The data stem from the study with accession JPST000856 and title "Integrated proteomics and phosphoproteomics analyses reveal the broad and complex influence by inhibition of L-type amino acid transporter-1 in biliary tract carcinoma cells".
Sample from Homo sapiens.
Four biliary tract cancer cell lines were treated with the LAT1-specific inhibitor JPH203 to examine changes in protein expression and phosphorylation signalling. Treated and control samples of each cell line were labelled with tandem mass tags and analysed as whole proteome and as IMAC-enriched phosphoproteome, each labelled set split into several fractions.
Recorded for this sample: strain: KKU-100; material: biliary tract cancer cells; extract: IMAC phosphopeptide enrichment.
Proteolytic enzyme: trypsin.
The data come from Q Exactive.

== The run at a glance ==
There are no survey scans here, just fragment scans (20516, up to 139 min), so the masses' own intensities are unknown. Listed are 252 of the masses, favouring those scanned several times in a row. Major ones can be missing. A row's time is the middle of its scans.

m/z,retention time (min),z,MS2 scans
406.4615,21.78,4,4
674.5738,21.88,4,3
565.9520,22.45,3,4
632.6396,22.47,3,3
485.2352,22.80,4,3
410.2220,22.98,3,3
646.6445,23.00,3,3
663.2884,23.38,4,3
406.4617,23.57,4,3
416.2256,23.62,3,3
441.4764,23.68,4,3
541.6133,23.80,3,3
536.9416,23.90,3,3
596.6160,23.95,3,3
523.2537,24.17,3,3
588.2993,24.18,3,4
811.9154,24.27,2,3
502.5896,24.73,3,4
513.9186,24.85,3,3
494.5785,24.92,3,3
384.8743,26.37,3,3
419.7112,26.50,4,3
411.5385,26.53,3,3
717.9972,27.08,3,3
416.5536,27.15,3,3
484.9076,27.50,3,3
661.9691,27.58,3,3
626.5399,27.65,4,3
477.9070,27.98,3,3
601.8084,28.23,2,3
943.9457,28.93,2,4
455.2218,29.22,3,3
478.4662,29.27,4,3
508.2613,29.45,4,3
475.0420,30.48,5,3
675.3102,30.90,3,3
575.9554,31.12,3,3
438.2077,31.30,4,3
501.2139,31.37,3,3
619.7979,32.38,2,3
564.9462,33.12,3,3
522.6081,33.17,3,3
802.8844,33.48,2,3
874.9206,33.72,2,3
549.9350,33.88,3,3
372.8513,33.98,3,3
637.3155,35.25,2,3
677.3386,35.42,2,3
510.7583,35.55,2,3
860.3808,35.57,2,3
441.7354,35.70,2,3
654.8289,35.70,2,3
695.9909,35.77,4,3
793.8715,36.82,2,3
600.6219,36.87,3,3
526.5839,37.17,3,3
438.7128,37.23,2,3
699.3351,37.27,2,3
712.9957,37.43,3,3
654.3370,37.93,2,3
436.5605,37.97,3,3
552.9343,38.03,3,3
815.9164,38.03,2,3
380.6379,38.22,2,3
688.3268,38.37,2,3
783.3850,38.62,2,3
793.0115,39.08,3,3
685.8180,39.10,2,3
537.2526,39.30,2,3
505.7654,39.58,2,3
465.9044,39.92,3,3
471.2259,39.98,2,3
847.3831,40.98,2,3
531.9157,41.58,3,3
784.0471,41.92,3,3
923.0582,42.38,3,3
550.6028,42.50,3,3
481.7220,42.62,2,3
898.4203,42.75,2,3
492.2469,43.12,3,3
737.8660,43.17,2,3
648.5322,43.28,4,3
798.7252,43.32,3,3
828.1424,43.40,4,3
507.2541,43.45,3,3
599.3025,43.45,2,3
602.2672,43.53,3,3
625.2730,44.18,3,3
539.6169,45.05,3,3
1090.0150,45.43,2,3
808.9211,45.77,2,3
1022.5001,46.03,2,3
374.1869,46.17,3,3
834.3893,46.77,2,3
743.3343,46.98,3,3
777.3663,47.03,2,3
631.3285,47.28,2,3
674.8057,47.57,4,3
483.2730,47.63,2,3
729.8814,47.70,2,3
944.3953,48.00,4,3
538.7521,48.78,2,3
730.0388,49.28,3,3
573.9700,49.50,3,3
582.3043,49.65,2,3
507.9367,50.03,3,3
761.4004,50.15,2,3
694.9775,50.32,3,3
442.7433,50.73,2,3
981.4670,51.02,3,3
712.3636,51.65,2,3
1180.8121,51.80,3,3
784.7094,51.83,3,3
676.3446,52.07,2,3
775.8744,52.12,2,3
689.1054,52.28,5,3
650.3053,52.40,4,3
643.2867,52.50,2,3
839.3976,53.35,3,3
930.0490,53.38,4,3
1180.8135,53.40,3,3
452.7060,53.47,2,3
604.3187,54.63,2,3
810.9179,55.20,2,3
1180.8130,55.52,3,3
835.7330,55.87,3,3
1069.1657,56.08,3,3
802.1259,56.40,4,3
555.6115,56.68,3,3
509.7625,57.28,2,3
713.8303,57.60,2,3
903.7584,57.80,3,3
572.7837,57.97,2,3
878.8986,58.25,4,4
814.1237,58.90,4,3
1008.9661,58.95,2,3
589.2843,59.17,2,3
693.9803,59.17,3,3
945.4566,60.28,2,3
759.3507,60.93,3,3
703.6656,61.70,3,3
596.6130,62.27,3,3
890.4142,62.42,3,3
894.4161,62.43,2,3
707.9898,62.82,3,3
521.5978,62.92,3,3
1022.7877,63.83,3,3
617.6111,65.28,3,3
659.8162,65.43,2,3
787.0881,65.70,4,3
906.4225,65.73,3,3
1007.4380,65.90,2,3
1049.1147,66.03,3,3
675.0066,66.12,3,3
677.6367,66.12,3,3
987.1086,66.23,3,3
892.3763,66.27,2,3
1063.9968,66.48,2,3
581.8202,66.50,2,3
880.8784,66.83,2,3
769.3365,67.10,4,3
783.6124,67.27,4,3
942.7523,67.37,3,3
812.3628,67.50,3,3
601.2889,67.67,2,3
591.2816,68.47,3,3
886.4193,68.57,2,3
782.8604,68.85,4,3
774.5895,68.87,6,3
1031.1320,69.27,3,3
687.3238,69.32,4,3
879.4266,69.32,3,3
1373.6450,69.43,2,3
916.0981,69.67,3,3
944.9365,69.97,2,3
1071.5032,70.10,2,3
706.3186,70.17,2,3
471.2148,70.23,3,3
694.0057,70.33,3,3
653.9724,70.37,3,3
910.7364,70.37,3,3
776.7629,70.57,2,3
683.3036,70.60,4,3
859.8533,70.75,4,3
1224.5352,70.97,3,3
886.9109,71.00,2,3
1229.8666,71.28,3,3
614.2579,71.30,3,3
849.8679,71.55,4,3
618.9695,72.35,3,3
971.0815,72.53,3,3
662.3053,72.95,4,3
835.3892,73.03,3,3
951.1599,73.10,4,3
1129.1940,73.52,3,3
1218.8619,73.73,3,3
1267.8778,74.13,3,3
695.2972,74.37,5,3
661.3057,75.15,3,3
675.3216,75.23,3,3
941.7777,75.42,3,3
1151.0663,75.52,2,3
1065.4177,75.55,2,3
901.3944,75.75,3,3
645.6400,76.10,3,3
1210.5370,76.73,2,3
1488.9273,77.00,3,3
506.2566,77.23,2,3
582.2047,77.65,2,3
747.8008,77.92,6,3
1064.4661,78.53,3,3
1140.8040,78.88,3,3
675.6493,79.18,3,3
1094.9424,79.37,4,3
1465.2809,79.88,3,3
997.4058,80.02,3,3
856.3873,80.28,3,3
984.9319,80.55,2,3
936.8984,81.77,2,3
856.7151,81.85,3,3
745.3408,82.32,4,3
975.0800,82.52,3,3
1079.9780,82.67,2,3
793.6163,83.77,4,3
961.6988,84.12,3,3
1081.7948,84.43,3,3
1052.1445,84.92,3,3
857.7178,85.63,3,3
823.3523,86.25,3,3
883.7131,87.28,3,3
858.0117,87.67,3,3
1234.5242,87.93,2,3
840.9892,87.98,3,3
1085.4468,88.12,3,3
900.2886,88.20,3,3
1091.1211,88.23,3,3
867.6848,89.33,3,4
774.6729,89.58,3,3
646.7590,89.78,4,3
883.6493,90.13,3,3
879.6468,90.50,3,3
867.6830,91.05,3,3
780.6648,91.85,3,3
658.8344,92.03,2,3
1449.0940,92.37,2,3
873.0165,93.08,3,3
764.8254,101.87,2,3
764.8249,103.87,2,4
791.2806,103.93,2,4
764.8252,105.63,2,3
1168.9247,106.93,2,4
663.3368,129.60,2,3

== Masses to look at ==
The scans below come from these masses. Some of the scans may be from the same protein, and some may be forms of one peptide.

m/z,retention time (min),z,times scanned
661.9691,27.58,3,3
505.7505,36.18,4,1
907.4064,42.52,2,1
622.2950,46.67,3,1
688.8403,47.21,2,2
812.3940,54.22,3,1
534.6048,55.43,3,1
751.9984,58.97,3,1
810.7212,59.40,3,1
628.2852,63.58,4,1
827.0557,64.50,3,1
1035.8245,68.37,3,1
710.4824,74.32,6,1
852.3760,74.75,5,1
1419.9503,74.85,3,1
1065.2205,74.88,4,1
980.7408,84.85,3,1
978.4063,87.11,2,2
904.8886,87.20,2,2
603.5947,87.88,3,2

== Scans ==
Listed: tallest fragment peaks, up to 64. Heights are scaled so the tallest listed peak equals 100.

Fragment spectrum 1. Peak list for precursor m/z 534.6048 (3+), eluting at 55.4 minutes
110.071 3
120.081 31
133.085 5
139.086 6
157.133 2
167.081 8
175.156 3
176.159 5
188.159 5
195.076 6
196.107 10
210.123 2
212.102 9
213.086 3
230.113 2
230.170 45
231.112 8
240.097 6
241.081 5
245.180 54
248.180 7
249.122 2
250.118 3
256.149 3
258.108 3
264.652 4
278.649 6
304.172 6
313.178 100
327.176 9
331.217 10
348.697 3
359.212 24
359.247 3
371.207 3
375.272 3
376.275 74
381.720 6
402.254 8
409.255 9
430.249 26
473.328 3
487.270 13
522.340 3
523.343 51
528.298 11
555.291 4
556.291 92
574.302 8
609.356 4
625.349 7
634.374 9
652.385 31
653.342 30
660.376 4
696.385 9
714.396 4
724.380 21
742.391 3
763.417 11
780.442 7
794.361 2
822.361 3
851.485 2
Peak labels:
376.275,y1
523.343,y2
652.385,y3
780.442,y4
851.485,y5
359.212,b1
430.249,b2
487.270,b3
822.361,b6
359.247,y1-NH3
634.374,y3-H2O
763.417,y4-NH3
381.720,y4-H2O(2+)
556.291,b4-H3PO4
653.342,b5-H3PO4
724.380,b6-H3PO4
331.217,a1
402.254,a2
794.361,a6
230.113,int. QE-CO
240.097,int. QE-H2O
258.108,int. QE
120.081,imm F
230.170,intact tag
Candidate: (tmt)-EAGS(ph)PAQEFK(tmt)
P(correct): 99%

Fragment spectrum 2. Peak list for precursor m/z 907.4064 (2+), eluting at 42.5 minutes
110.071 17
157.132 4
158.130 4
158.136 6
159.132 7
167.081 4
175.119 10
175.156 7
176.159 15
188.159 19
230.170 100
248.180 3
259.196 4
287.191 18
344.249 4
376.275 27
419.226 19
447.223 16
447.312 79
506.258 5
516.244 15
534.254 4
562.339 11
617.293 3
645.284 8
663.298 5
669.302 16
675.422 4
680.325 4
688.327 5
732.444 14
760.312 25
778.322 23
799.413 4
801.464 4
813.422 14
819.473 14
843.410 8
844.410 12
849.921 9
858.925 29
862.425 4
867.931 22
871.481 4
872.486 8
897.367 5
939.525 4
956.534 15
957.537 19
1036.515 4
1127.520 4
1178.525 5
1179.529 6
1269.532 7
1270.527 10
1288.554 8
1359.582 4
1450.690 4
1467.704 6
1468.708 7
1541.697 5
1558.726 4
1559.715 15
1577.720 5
Peak labels:
376.275,y1
447.312,y2
562.339,y3
675.422,y4
732.444,y5
819.473,y6
956.534,y7
287.191,b1
447.223,b2
801.464,y6-H2O
516.244,b3-H3PO4
645.284,b4-H3PO4
760.312,b5-H3PO4
897.367,b6-H3PO4
1269.532,b10-H3PO4
259.196,a1
419.226,a2
110.071,imm H
230.170,intact tag
1270.527,b10-H3PO4 13C
Candidate: (tmt)-GC(cam)S(ph)EDHSGLDAK(tmt)
P(correct): 85%
Alternatives: (tmt)-GC(cam)SEDHS(ph)GLDAK(tmt) (5%)
The site of the modification is ambiguous.

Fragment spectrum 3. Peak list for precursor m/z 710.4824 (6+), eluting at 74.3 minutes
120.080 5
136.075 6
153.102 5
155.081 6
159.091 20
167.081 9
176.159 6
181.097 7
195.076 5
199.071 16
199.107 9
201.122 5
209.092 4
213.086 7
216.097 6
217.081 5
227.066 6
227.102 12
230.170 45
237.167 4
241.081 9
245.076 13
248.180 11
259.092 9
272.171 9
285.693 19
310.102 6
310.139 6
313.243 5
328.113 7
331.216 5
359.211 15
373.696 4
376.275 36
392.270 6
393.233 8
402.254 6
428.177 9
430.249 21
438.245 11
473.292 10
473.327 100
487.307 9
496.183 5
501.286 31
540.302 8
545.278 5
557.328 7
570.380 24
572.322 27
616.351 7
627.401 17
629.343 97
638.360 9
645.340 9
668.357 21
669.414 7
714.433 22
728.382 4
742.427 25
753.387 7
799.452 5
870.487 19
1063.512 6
Peak labels:
376.275,y1
473.327,y2
237.167,y2(2+)
570.380,y3
285.693,y3(2+)
627.401,y4
714.433,y5
359.211,b1
430.249,b2
501.286,b3
572.322,b4
629.343,b5
742.427,b6
870.487,b7
331.216,a1
402.254,a2
473.292,a3
155.081,int. GP
199.071,int. ES-H2O
199.107,int. PE-CO
209.092,int. PE-H2O
217.081,int. ES
227.066,int. ED-H2O
227.102,int. PE
241.081,int. EE-H2O
245.076,int. ED
259.092,int. EE
487.307,int. EK(tmt)
616.351,int. EEK(tmt)
159.091,imm W
230.170,intact tag
Candidate: (tmt)-EAAAGIQWS(ph)EEET(ph)EDEEEEK(tmt)EVT(ph)PESGPPK(tmt)
P(correct): 70%

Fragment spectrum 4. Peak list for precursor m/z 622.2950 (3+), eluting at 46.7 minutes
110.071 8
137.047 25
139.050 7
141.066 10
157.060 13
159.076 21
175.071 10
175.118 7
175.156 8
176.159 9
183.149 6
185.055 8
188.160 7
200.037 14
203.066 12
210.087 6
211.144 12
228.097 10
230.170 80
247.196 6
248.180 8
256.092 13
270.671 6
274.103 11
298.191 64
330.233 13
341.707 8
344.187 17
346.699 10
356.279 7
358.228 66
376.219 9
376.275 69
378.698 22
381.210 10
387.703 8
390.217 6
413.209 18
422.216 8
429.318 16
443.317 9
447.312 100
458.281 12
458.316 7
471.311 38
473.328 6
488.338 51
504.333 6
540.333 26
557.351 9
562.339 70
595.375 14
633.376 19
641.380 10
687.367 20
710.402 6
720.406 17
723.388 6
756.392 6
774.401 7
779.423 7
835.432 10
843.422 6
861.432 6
Peak labels:
376.275,y1
447.312,y2
562.339,y3
633.376,y4
720.406,y5
835.432,y6
358.228,b1
471.311,b2
540.333,b3-H3PO4
687.367,b4-H3PO4
774.401,b5-H3PO4
861.432,b6-H3PO4
330.233,a1
443.317,a2
141.066,int. SA-H2O
157.060,int. SS-H2O
159.076,int. SA
175.071,int. SS
185.055,int. DS-H2O
203.066,int. DS
256.092,int. SAD-H2O
274.103,int. SAD
230.170,intact tag
Candidate: (tmt)-QLS(ph)M(ox)SSADSADAK(tmt)
P(correct): 98%

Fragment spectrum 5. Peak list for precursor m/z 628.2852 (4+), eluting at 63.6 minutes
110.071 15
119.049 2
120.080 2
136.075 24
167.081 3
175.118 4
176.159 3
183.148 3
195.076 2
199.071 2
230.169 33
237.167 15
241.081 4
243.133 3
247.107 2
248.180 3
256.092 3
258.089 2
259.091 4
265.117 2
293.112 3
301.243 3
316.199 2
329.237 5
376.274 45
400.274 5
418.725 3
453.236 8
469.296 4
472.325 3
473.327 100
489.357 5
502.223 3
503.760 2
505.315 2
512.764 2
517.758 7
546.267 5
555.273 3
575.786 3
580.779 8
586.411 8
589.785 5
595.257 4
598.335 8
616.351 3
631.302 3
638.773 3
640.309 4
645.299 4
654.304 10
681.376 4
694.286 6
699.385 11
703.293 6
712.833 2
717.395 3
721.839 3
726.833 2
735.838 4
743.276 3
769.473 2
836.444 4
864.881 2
Peak labels:
376.274,y1
473.327,y2
237.167,y2(2+)
586.411,y3
329.237,b1
400.274,b2
469.296,b3-H3PO4
598.335,b4-H3PO4
699.385,b5-H3PO4
836.444,b6-H3PO4
418.725,b6-H3PO4(2+)
502.223,b7-H3PO4(2+)
595.257,b9-H3PO4(2+)
638.773,b10-H3PO4(2+)
703.293,b11-H3PO4(2+)
743.276,b11-H2O(2+)
301.243,a1
241.081,int. EE-H2O
243.133,int. EL
259.091,int. EE
265.117,int. EY-CO
293.112,int. EY
110.071,imm H
136.075,imm Y
230.169,intact tag
Candidate: (tmt)-VAS(ph)ETHS(ph)EGSEYEELPK(tmt)
P(correct): 50%
Alternatives: (tmt)-VASET(ph)HS(ph)EGSEYEELPK(tmt) (35%); (tmt)-VASETHS(ph)EGS(ph)EYEELPK(tmt) (5%)
The site of the modification is ambiguous.

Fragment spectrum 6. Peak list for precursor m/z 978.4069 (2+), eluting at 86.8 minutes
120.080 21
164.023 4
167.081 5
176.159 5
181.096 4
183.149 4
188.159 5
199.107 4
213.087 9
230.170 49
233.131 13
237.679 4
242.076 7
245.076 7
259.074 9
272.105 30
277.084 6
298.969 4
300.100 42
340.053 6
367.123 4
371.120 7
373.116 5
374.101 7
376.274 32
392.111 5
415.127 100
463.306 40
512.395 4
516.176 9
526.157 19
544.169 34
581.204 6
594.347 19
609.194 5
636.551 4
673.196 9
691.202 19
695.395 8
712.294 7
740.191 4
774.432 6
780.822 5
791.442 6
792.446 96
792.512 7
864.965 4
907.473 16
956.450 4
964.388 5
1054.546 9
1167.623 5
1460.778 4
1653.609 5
Peak labels:
376.274,y1
463.306,y2
594.347,y3
695.395,y4
792.446,y5
907.473,y6
1054.546,y7
1167.623,y8
774.432,y5-H2O
300.100,b3-H3PO4
415.127,b4-H3PO4
544.169,b5-H3PO4
691.202,b6-H3PO4
181.096,int. PT-H2O
199.107,int. PT
213.087,int. DP
245.076,int. DE
259.074,int. EM(ox)-H2O
277.084,int. EM(ox)
340.053,int. S(ph)GD
374.101,int. DEM(ox)-H2O
392.111,int. DEM(ox)
120.080,imm F
230.170,intact tag
Candidate: (ac)-MS(ph)GDEM(ox)IFDPTMSK(tmt)
P(correct): 99%

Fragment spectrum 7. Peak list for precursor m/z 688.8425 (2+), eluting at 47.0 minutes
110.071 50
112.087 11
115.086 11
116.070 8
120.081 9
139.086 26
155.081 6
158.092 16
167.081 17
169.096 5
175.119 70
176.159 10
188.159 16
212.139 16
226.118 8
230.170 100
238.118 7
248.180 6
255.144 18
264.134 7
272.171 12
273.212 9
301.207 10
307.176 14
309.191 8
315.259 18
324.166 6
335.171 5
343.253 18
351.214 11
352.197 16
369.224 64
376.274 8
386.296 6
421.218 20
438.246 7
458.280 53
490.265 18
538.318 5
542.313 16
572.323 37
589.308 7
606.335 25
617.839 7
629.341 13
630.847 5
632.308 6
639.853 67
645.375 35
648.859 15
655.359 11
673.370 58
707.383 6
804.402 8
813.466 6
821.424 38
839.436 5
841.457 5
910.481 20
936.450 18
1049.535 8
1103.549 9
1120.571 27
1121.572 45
Peak labels:
175.119,y1
272.171,y2
369.224,y3
343.253,b1
458.280,b2
572.323,b3
673.370,b4
841.457,b6
158.092,y1-NH3
255.144,y2-NH3
351.214,y3-H2O
352.197,y3-NH3
438.246,y4-H3PO4
606.335,y6-H3PO4
707.383,y7-H3PO4
821.424,y8-H3PO4
936.450,y9-H3PO4
655.359,b4-H2O
910.481,b7-H3PO4
315.259,a1
645.375,a4
813.466,a6
639.853,prec-H3PO4(2+)
169.096,int. PA
112.087,imm R-NH3
230.170,intact tag
Candidate: (tmt)-LDNTPAS(ph)PPR
P(correct): 99%

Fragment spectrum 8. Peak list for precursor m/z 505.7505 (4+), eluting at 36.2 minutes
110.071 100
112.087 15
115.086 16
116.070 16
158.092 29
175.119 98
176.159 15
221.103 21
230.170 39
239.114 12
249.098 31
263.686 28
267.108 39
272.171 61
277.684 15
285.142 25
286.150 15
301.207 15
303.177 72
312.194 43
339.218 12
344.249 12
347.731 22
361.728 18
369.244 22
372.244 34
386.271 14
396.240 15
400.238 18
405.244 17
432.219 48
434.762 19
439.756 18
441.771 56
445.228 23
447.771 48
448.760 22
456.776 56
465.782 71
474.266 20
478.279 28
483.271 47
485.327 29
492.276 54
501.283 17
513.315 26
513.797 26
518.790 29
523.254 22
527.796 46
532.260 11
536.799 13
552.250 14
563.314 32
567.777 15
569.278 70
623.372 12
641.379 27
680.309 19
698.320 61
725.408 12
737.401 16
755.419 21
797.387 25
Peak labels:
175.119,y1
303.177,y2
432.219,y3
569.278,y4
285.142,y4(2+)
698.320,y5
797.387,y6
386.271,b1
277.684,b3(2+)
158.092,y1-NH3
286.150,y2-NH3
552.250,y4-NH3
680.309,y5-H2O
312.194,b4-H3PO4(2+)
361.728,b5-H3PO4(2+)
405.244,b6-H3PO4(2+)
445.228,b6-H2O(2+)
448.760,b7-H3PO4(2+)
492.276,b8-H3PO4(2+)
532.260,b8-H2O(2+)
527.796,b9-H3PO4(2+)
567.777,b9-H2O(2+)
563.314,b10-H3PO4(2+)
239.114,int. EH-CO
249.098,int. EH-H2O
267.108,int. EH
110.071,imm H
112.087,imm R-NH3
230.170,intact tag
Candidate: (tmt)-RPAS(ph)VSSSAAVEHEQR
P(correct): 98%

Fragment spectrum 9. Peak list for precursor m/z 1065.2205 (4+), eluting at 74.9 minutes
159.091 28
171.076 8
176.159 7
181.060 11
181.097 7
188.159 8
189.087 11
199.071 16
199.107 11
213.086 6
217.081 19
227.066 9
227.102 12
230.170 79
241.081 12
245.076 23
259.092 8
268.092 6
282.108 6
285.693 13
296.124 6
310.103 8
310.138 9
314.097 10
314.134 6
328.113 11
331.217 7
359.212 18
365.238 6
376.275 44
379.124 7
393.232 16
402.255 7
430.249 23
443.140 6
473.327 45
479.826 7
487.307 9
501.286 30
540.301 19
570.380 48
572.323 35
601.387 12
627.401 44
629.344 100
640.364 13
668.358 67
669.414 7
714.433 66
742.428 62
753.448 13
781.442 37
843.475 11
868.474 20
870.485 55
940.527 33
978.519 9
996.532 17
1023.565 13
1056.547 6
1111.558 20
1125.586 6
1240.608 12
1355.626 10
Peak labels:
376.275,y1
473.327,y2
570.380,y3
285.693,y3(2+)
627.401,y4
714.433,y5
843.475,y6
940.527,y7
359.212,b1
430.249,b2
501.286,b3
572.323,b4
629.344,b5
742.428,b6
870.485,b7
1023.565,y8-H3PO4
1125.586,b9-H3PO4
331.217,a1
402.255,a2
189.087,int. ES-CO
199.071,int. ES-H2O
199.107,int. PE-CO
217.081,int. ES
227.066,int. ED-H2O
227.102,int. PE
241.081,int. EE-H2O
245.076,int. ED
259.092,int. EE
296.124,int. PES-H2O
314.134,int. PES
487.307,int. EK(tmt)
159.091,imm W
230.170,intact tag
Candidate: (tmt)-EAAAGIQWS(ph)EEET(ph)EDEEEEK(tmt)EVT(ph)PESGPPK(tmt)
P(correct): 75%

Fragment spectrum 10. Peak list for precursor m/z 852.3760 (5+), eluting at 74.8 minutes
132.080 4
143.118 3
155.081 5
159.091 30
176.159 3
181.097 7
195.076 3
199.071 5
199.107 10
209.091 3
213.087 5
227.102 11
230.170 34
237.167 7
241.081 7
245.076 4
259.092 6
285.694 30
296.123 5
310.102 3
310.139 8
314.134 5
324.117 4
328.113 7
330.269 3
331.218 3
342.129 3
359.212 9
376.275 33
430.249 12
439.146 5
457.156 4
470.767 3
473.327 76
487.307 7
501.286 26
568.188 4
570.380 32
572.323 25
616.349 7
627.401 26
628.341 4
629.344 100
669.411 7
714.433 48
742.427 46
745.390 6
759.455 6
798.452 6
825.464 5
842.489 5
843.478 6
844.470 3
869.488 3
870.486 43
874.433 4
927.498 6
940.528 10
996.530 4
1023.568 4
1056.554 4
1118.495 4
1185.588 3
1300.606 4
Peak labels:
376.275,y1
473.327,y2
237.167,y2(2+)
570.380,y3
285.694,y3(2+)
627.401,y4
714.433,y5
843.478,y6
940.528,y7
470.767,y7(2+)
359.212,b1
430.249,b2
501.286,b3
572.323,b4
629.344,b5
742.427,b6
870.486,b7
825.464,y6-H2O
1023.568,y8-H3PO4
869.488,y12-H3PO4(2+)
331.218,a1
842.489,a7
155.081,int. GP
199.107,int. PE-CO
209.091,int. PE-H2O
227.102,int. PE
241.081,int. EE-H2O
245.076,int. ED
259.092,int. EE
296.123,int. PES-H2O
314.134,int. PES
487.307,int. EK(tmt)
616.349,int. EEK(tmt)
745.390,int. EEEK(tmt)
159.091,imm W
230.170,intact tag
Candidate: (tmt)-EAAAGIQWS(ph)EEET(ph)EDEEEEK(tmt)EVT(ph)PESGPPK(tmt)
P(correct): 85%

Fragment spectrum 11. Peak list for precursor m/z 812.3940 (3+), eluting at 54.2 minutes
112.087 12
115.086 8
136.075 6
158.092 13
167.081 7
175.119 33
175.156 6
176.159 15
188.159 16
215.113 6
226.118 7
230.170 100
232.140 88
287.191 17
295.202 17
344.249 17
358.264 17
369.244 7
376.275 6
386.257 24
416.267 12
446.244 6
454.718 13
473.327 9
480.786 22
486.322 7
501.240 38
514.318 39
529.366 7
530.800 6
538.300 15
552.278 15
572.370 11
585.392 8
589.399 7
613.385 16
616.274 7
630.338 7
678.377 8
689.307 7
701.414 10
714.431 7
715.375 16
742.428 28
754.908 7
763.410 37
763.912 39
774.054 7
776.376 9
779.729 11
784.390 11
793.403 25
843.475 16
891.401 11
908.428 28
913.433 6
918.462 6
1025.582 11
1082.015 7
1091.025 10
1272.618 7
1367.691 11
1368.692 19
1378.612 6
Peak labels:
175.119,y1
589.399,y3
295.202,y3(2+)
416.267,y5(2+)
480.786,y6(2+)
538.300,y7(2+)
678.377,b3
793.403,b4
908.428,b5
454.718,b5(2+)
158.092,y1-NH3
572.370,y3-NH3
701.414,y4-NH3
715.375,y11-H3PO4(2+)
776.376,b4-NH3
891.401,b5-NH3
689.307,b10-H3PO4(2+)
779.729,prec-H3PO4(3+)
112.087,imm R-NH3
136.075,imm Y
230.170,intact tag
Candidate: (tmt)-RYEDDGIS(ph)DDEIEGK(tmt)R
P(correct): 90%

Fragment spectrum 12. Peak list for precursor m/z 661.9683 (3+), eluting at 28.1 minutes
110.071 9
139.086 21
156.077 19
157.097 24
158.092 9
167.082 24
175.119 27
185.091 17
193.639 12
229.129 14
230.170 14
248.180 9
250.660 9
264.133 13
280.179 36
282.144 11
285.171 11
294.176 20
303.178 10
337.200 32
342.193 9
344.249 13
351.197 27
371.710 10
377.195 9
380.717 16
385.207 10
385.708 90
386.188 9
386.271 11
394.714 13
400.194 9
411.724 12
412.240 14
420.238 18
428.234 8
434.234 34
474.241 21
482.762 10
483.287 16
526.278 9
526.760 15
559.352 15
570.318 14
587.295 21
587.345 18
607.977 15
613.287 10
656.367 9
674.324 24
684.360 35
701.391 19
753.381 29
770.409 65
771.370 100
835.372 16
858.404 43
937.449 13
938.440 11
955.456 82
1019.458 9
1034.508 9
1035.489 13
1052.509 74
Peak labels:
175.119,y1
303.178,y2
835.372,y7
1019.458,y9
386.271,b1
193.639,b1(2+)
250.660,b2(2+)
587.345,b3
294.176,b3(2+)
701.391,b4
351.197,b4(2+)
158.092,y1-NH3
400.194,y3-NH3
674.324,y6-CH4SO
771.370,y7-CH4SO
858.404,y8-CH4SO
955.456,y9-CH4SO
1052.509,y10-CH4SO
483.287,b2-NH3
570.318,b3-NH3
285.171,b3-H2O(2+)
684.360,b4-NH3
342.193,b4-H2O(2+)
770.409,b5-H3PO4
385.708,b5-H3PO4(2+)
434.234,b6-H3PO4(2+)
482.762,b7-H3PO4(2+)
526.278,b8-H3PO4(2+)
559.352,a3
264.133,int. PPS-H2O
282.144,int. PPS
230.170,intact tag
Candidate: (tmt)-RNSNS(ph)PPSPSSM(ox)NQR
P(correct): 99%

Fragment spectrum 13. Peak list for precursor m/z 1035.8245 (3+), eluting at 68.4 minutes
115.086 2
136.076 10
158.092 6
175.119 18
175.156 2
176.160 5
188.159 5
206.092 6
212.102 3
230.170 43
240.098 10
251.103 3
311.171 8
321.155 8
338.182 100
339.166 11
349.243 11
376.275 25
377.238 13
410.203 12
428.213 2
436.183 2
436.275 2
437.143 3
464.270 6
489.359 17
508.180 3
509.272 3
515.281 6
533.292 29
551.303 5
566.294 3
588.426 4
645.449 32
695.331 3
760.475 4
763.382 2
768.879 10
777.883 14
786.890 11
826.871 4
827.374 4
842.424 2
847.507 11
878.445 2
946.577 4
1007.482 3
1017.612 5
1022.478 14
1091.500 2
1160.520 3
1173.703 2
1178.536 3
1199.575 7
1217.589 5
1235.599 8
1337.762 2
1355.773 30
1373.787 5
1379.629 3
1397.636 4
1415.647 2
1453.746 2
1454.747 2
Peak labels:
376.275,y1
1178.536,y16(2+)
377.238,b1
464.270,b2
551.303,b3
878.445,b6
1007.482,b7
1235.599,b9
777.883,b11(2+)
533.292,b3-H2O
1217.589,b9-H2O
768.879,b11-H2O(2+)
349.243,a1
436.275,a2
136.076,imm Y
230.170,intact tag
Candidate: (tmt)-FSSPTEELDYRNSYEIEYM(ox)EK(tmt) selected as M+1
P(correct): 65%
Alternatives: (tmt)-FSSPTEELDYRN(deam)SYEIEYM(ox)EK(tmt) (25%)
Either deamidation, or the instrument picked a heavier isotope.

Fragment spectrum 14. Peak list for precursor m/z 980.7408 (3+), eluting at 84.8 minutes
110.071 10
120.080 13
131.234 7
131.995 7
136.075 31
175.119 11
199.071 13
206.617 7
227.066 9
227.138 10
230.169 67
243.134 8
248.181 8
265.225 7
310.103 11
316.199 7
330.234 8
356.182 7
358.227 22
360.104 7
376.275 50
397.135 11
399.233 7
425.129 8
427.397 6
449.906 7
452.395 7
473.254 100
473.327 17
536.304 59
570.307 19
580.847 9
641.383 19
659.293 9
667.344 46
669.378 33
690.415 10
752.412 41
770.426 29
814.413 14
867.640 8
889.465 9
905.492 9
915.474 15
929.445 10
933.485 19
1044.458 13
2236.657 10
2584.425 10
Peak labels:
376.275,y1
536.304,y2
667.344,y3
814.413,y4
929.445,y5
1044.458,y6
358.227,b1
473.254,b2
570.307,b3
669.378,b4
770.426,b5
933.485,b6
752.412,b5-H2O
915.474,b6-H2O
330.234,a1
641.383,a4
905.492,a6
360.104,int. EDD
120.080,imm F
136.075,imm Y
230.169,intact tag
Candidate: (tmt)-QDPVTYIS(ph)ET(ph)DEEDDFMC(cam)K(tmt)
P(correct): 98%

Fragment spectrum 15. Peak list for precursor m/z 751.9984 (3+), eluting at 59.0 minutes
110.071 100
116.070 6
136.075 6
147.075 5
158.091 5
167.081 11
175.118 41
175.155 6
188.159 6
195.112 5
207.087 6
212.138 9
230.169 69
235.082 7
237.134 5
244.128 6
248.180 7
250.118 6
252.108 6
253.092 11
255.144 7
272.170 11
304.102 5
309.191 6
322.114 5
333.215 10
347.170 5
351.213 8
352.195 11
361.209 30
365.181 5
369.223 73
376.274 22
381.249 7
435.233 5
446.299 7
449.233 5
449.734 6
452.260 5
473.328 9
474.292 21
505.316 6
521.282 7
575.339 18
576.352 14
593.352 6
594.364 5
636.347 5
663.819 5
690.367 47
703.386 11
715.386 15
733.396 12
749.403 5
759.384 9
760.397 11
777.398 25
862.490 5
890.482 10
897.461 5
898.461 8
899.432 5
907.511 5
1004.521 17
Peak labels:
175.118,y1
272.170,y2
369.223,y3
361.209,b1
474.292,b2
575.339,b3
158.091,y1-NH3
255.144,y2-NH3
351.213,y3-H2O
352.195,y3-NH3
452.260,y4-H3PO4
636.347,y6-H3PO4
733.396,y7-H3PO4
759.384,b5-NH3
333.215,a1
446.299,a2
195.112,int. PP
252.108,int. NH
253.092,int. HD
110.071,imm H
230.169,intact tag
Candidate: (tmt)-MITNSLNHDS(ph)PPST(ph)PPR selected as M+1
P(correct): 40%
Alternatives: (tmt)-MITN(deam)S(ph)LNHDS(ph)PPSTPPR (15%)

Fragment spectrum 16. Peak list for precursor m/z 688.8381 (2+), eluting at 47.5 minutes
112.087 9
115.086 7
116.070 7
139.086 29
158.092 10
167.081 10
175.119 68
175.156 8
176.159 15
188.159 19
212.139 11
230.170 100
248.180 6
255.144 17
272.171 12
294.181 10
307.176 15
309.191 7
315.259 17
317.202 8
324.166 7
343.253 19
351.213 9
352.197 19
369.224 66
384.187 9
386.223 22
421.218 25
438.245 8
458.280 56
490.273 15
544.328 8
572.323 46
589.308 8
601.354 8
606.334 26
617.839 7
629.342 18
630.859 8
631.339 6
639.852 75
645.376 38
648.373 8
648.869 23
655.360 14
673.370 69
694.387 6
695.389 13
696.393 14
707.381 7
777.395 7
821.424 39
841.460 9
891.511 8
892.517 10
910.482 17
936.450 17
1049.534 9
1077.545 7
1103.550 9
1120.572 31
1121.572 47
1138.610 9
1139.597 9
Same precursor as scan 7. The peaks in common include scan 7's b1, b2, b3, b4, b6, y1, y2 and y3.
Peak labels:
175.119,y1
272.171,y2
369.224,y3
343.253,b1
458.280,b2
572.323,b3
673.370,b4
841.460,b6
158.092,y1-NH3
255.144,y2-NH3
351.213,y3-H2O
352.197,y3-NH3
438.245,y4-H3PO4
606.334,y6-H3PO4
707.381,y7-H3PO4
821.424,y8-H3PO4
936.450,y9-H3PO4
655.360,b4-H2O
910.482,b7-H3PO4
315.259,a1
544.328,a3
645.376,a4
639.852,prec-H3PO4(2+)
384.187,int. NTPA
112.087,imm R-NH3
230.170,intact tag
Candidate: (tmt)-LDNTPAS(ph)PPR
P(correct): 90%

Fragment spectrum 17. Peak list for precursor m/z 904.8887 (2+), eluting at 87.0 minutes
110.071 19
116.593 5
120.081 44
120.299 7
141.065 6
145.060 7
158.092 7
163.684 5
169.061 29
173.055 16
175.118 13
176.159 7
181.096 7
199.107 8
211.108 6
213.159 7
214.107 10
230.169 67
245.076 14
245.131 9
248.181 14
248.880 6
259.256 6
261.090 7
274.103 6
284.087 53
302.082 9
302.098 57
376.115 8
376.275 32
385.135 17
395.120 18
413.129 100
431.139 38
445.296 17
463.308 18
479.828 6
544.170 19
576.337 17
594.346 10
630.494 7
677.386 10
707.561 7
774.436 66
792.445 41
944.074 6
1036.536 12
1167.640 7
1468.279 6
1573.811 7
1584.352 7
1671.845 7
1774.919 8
Against scan 6, the neutral mass is about 147.04 Da lighter. Shared peaks include scan 6's y1, y2 and y3.
Peak labels:
376.275,y1
463.308,y2
594.346,y3
302.098,b3
431.139,b4
445.296,y2-H2O
576.337,y3-H2O
677.386,y4-H3PO4
774.436,y5-H3PO4
1036.536,y7-H3PO4
169.061,b2-H2O
284.087,b3-H2O
413.129,b4-H2O
544.170,b5-H2O
274.103,a3
145.060,int. GD-CO
173.055,int. GD
245.076,int. DE
245.131,int. MI
261.090,int. EM
376.115,int. DEM
120.081,imm F
230.169,intact tag
Candidate: (ac)-SGDEMIFDPT(ph)MSK(tmt)
P(correct): 70%
Alternatives: (ac)-S(ph)GDEMIFDPTMSK(tmt) (25%)
The site of the modification is ambiguous.

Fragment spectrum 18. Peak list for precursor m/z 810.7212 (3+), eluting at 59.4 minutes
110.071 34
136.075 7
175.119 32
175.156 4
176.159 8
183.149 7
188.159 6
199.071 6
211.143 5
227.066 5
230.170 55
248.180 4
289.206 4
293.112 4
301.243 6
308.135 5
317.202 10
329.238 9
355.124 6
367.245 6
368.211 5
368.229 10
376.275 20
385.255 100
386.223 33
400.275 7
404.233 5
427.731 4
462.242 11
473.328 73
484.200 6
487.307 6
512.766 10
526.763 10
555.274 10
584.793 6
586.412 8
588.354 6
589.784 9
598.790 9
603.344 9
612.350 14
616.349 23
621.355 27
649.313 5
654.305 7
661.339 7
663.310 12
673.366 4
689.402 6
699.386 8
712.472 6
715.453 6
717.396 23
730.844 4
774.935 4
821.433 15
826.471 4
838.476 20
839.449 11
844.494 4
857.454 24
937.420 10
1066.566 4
Peak labels:
376.275,y1
473.328,y2
586.412,y3
715.453,y4
844.494,y5
329.238,b1
400.275,b2
487.307,b3
616.349,b4
717.396,b5
427.731,b6(2+)
699.386,b5-H2O
462.242,b7-H3PO4(2+)
526.763,b8-H3PO4(2+)
555.274,b9-H3PO4(2+)
598.790,b10-H3PO4(2+)
663.310,b11-H3PO4(2+)
301.243,a1
588.354,a4
689.402,a5
110.071,imm H
136.075,imm Y
230.170,intact tag
Candidate: (tmt)-VASETHS(ph)EGSEYEELPK(tmt)
P(correct): 99%

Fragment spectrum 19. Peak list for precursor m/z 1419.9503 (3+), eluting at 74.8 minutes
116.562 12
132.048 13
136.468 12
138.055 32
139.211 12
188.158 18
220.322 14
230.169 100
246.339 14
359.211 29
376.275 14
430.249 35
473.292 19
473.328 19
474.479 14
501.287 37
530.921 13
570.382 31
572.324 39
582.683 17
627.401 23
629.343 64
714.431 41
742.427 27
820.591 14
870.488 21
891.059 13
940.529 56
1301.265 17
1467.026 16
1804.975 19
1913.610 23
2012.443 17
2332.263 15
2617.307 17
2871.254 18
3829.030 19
The same neutral mass as scan 10, in a different charge state and at about the same time. Shared peaks include scan 10's b6, b7, y1, y2, y3, y4, y5 and y7.
Peak labels:
376.275,y1
473.328,y2
570.382,y3
627.401,y4
714.431,y5
940.529,y7
359.211,b1
430.249,b2
501.287,b3
572.324,b4
629.343,b5
742.427,b6
870.488,b7
473.292,a3
230.169,intact tag
Candidate: (tmt)-EAAAGIQWS(ph)EEET(ph)EDEEEEK(tmt)EVT(ph)PESGPPK(tmt)
P(correct): 75%

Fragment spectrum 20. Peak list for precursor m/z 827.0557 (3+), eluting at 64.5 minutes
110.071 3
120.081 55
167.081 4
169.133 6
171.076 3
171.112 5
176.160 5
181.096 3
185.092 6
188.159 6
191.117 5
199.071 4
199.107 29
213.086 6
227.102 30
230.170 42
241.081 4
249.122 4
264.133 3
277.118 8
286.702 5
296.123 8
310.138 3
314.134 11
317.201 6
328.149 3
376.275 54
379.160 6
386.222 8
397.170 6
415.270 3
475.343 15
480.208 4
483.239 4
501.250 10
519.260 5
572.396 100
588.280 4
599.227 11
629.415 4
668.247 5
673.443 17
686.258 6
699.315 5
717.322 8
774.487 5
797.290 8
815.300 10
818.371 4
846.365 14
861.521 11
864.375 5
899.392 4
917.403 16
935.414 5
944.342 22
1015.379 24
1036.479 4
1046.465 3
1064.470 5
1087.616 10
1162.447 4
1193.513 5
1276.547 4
Peak labels:
376.275,y1
475.343,y2
572.396,y3
286.702,y3(2+)
673.443,y4
774.487,y5
861.521,y6
1087.616,y8
317.201,b1
599.227,b3
686.258,b4
815.300,b5
944.342,b6
1015.379,b7
1162.447,b8
386.222,b2-H3PO4
501.250,b3-H3PO4
588.280,b4-H3PO4
668.247,b4-H2O
717.322,b5-H3PO4
797.290,b5-H2O
846.365,b6-H3PO4
917.403,b7-H3PO4
1064.470,b8-H3PO4
1193.513,b9-H3PO4
171.112,int. TP-CO
181.096,int. TP-H2O
199.107,int. TP
227.102,int. PE
249.122,int. FE-CO
277.118,int. FE
296.123,int. PES-H2O
310.138,int. ETP-H2O
314.134,int. PES
328.149,int. ETP
120.081,imm F
230.170,intact tag
Candidate: (tmt)-SS(ph)DSEEAFETPESTTPVK(tmt)
P(correct): 95%

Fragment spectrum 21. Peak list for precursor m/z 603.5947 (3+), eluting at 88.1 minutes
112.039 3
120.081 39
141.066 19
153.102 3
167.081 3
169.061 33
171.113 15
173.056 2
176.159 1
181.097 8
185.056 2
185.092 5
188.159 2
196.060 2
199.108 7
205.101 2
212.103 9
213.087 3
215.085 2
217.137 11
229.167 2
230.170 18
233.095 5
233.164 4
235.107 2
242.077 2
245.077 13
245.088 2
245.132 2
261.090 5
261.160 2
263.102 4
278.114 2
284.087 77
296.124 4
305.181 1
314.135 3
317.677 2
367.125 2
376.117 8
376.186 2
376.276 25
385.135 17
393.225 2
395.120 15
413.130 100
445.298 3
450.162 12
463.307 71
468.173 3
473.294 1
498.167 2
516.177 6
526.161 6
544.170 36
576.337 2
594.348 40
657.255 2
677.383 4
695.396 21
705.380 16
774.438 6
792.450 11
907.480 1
Relative to scan 6, the neutral mass is about 147.04 Da lighter. Shared peaks include that scan's y1, y2, y3, y4, y5 and y6.
Peak labels:
376.276,y1
463.307,y2
594.348,y3
695.396,y4
792.450,y5
907.480,y6
445.298,y2-H2O
576.337,y3-H2O
677.383,y4-H2O
774.438,y5-H2O
169.061,b2-H3PO4
284.087,b3-H3PO4
413.130,b4-H3PO4
544.170,b5-H3PO4
657.255,b6-H3PO4
171.113,int. PT-CO
173.056,int. GD
181.097,int. PT-H2O
185.092,int. DP-CO
199.108,int. PT
205.101,int. TM-CO
213.087,int. DP
215.085,int. TM-H2O
217.137,int. MI-CO
233.095,int. TM
233.164,int. IF-CO
235.107,int. FD-CO
245.077,int. DE
245.132,int. MI
261.090,int. EM
261.160,int. IF
263.102,int. FD
296.124,int. DPT-H2O
314.135,int. DPT
376.117,int. DEM
376.186,int. IFD
120.081,imm F
230.170,intact tag
Candidate: (ac)-S(ph)GDEMIFDPTMSK(tmt)
P(correct): 99%

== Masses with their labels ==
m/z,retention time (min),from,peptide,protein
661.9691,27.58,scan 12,(tmt)-RNSNS(ph)PPSPSSM(ox)NQR,IRF2BP2
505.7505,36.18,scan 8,(tmt)-RPAS(ph)VSSSAAVEHEQR,IRF2BP2
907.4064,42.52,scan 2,(tmt)-GC(cam)S(ph)EDHSGLDAK(tmt) (site uncertain),PRRC2B
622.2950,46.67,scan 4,(tmt)-QLS(ph)M(ox)SSADSADAK(tmt),PRRC2B
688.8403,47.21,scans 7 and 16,(tmt)-LDNTPAS(ph)PPR,TACC2
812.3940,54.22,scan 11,(tmt)-RYEDDGIS(ph)DDEIEGK(tmt)R,KDM2A
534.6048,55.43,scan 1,(tmt)-EAGS(ph)PAQEFK(tmt),PRRC2B
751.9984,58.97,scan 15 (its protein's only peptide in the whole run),(tmt)-MITNSLNHDS(ph)PPST(ph)PPR selected as M+1 (only a guess),"C19orf47, if the peptide is right (rests on one peptide)"
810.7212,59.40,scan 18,(tmt)-VASETHS(ph)EGSEYEELPK(tmt),PRRC2B
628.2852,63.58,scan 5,(tmt)-VAS(ph)ETHS(ph)EGSEYEELPK(tmt) (site uncertain),PRRC2B
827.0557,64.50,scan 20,(tmt)-SS(ph)DSEEAFETPESTTPVK(tmt),TACC2
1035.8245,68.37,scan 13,(tmt)-FSSPTEELDYRNSYEIEYM(ox)EK(tmt) selected as M+1 (uncertain),TACC2
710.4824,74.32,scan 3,(tmt)-EAAAGIQWS(ph)EEET(ph)EDEEEEK(tmt)EVT(ph)PESGPPK(tmt) (uncertain),"NOP2, if the peptide is right"
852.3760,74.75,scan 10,(tmt)-EAAAGIQWS(ph)EEET(ph)EDEEEEK(tmt)EVT(ph)PESGPPK(tmt),NOP2
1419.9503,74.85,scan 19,(tmt)-EAAAGIQWS(ph)EEET(ph)EDEEEEK(tmt)EVT(ph)PESGPPK(tmt) (uncertain),"NOP2, if the peptide is right"
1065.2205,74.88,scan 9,(tmt)-EAAAGIQWS(ph)EEET(ph)EDEEEEK(tmt)EVT(ph)PESGPPK(tmt) (uncertain),"NOP2, if the peptide is right"
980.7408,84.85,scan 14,(tmt)-QDPVTYIS(ph)ET(ph)DEEDDFMC(cam)K(tmt),RFC1
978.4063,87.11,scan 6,(ac)-MS(ph)GDEM(ox)IFDPTMSK(tmt),EIF2S2
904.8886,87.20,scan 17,(ac)-SGDEMIFDPT(ph)MSK(tmt) (site uncertain),EIF2S2
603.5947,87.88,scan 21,(ac)-S(ph)GDEMIFDPTMSK(tmt),EIF2S2

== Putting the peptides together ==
- Scans 1, 2, 4, 5 and 18: 4 peptides of Protein PRRC2B (PRRC2B, Q5JSZ5). These scans cover residues 414-426, 610-619, 1130-1146 and 1183-1194 of its 2229 residues.
- Scans 6, 17 and 21: 2 peptides of Eukaryotic translation initiation factor 2 subunit 2 (EIF2S2, P20042). These scans cover residues 1-14 of its 333 residues.
- Scans 7, 13, 16 and 20: 3 peptides of Transforming acidic coiled-coil-containing protein 2 (TACC2, O95359). These scans cover residues 1946-1963, 2311-2320 and 2510-2530 of its 2948 residues.
- Scans 8 and 12: 2 peptides of Interferon regulatory factor 2-binding protein 2 (IRF2BP2, Q7Z5L9). These scans cover residues 237-252 and 453-467 of its 587 residues.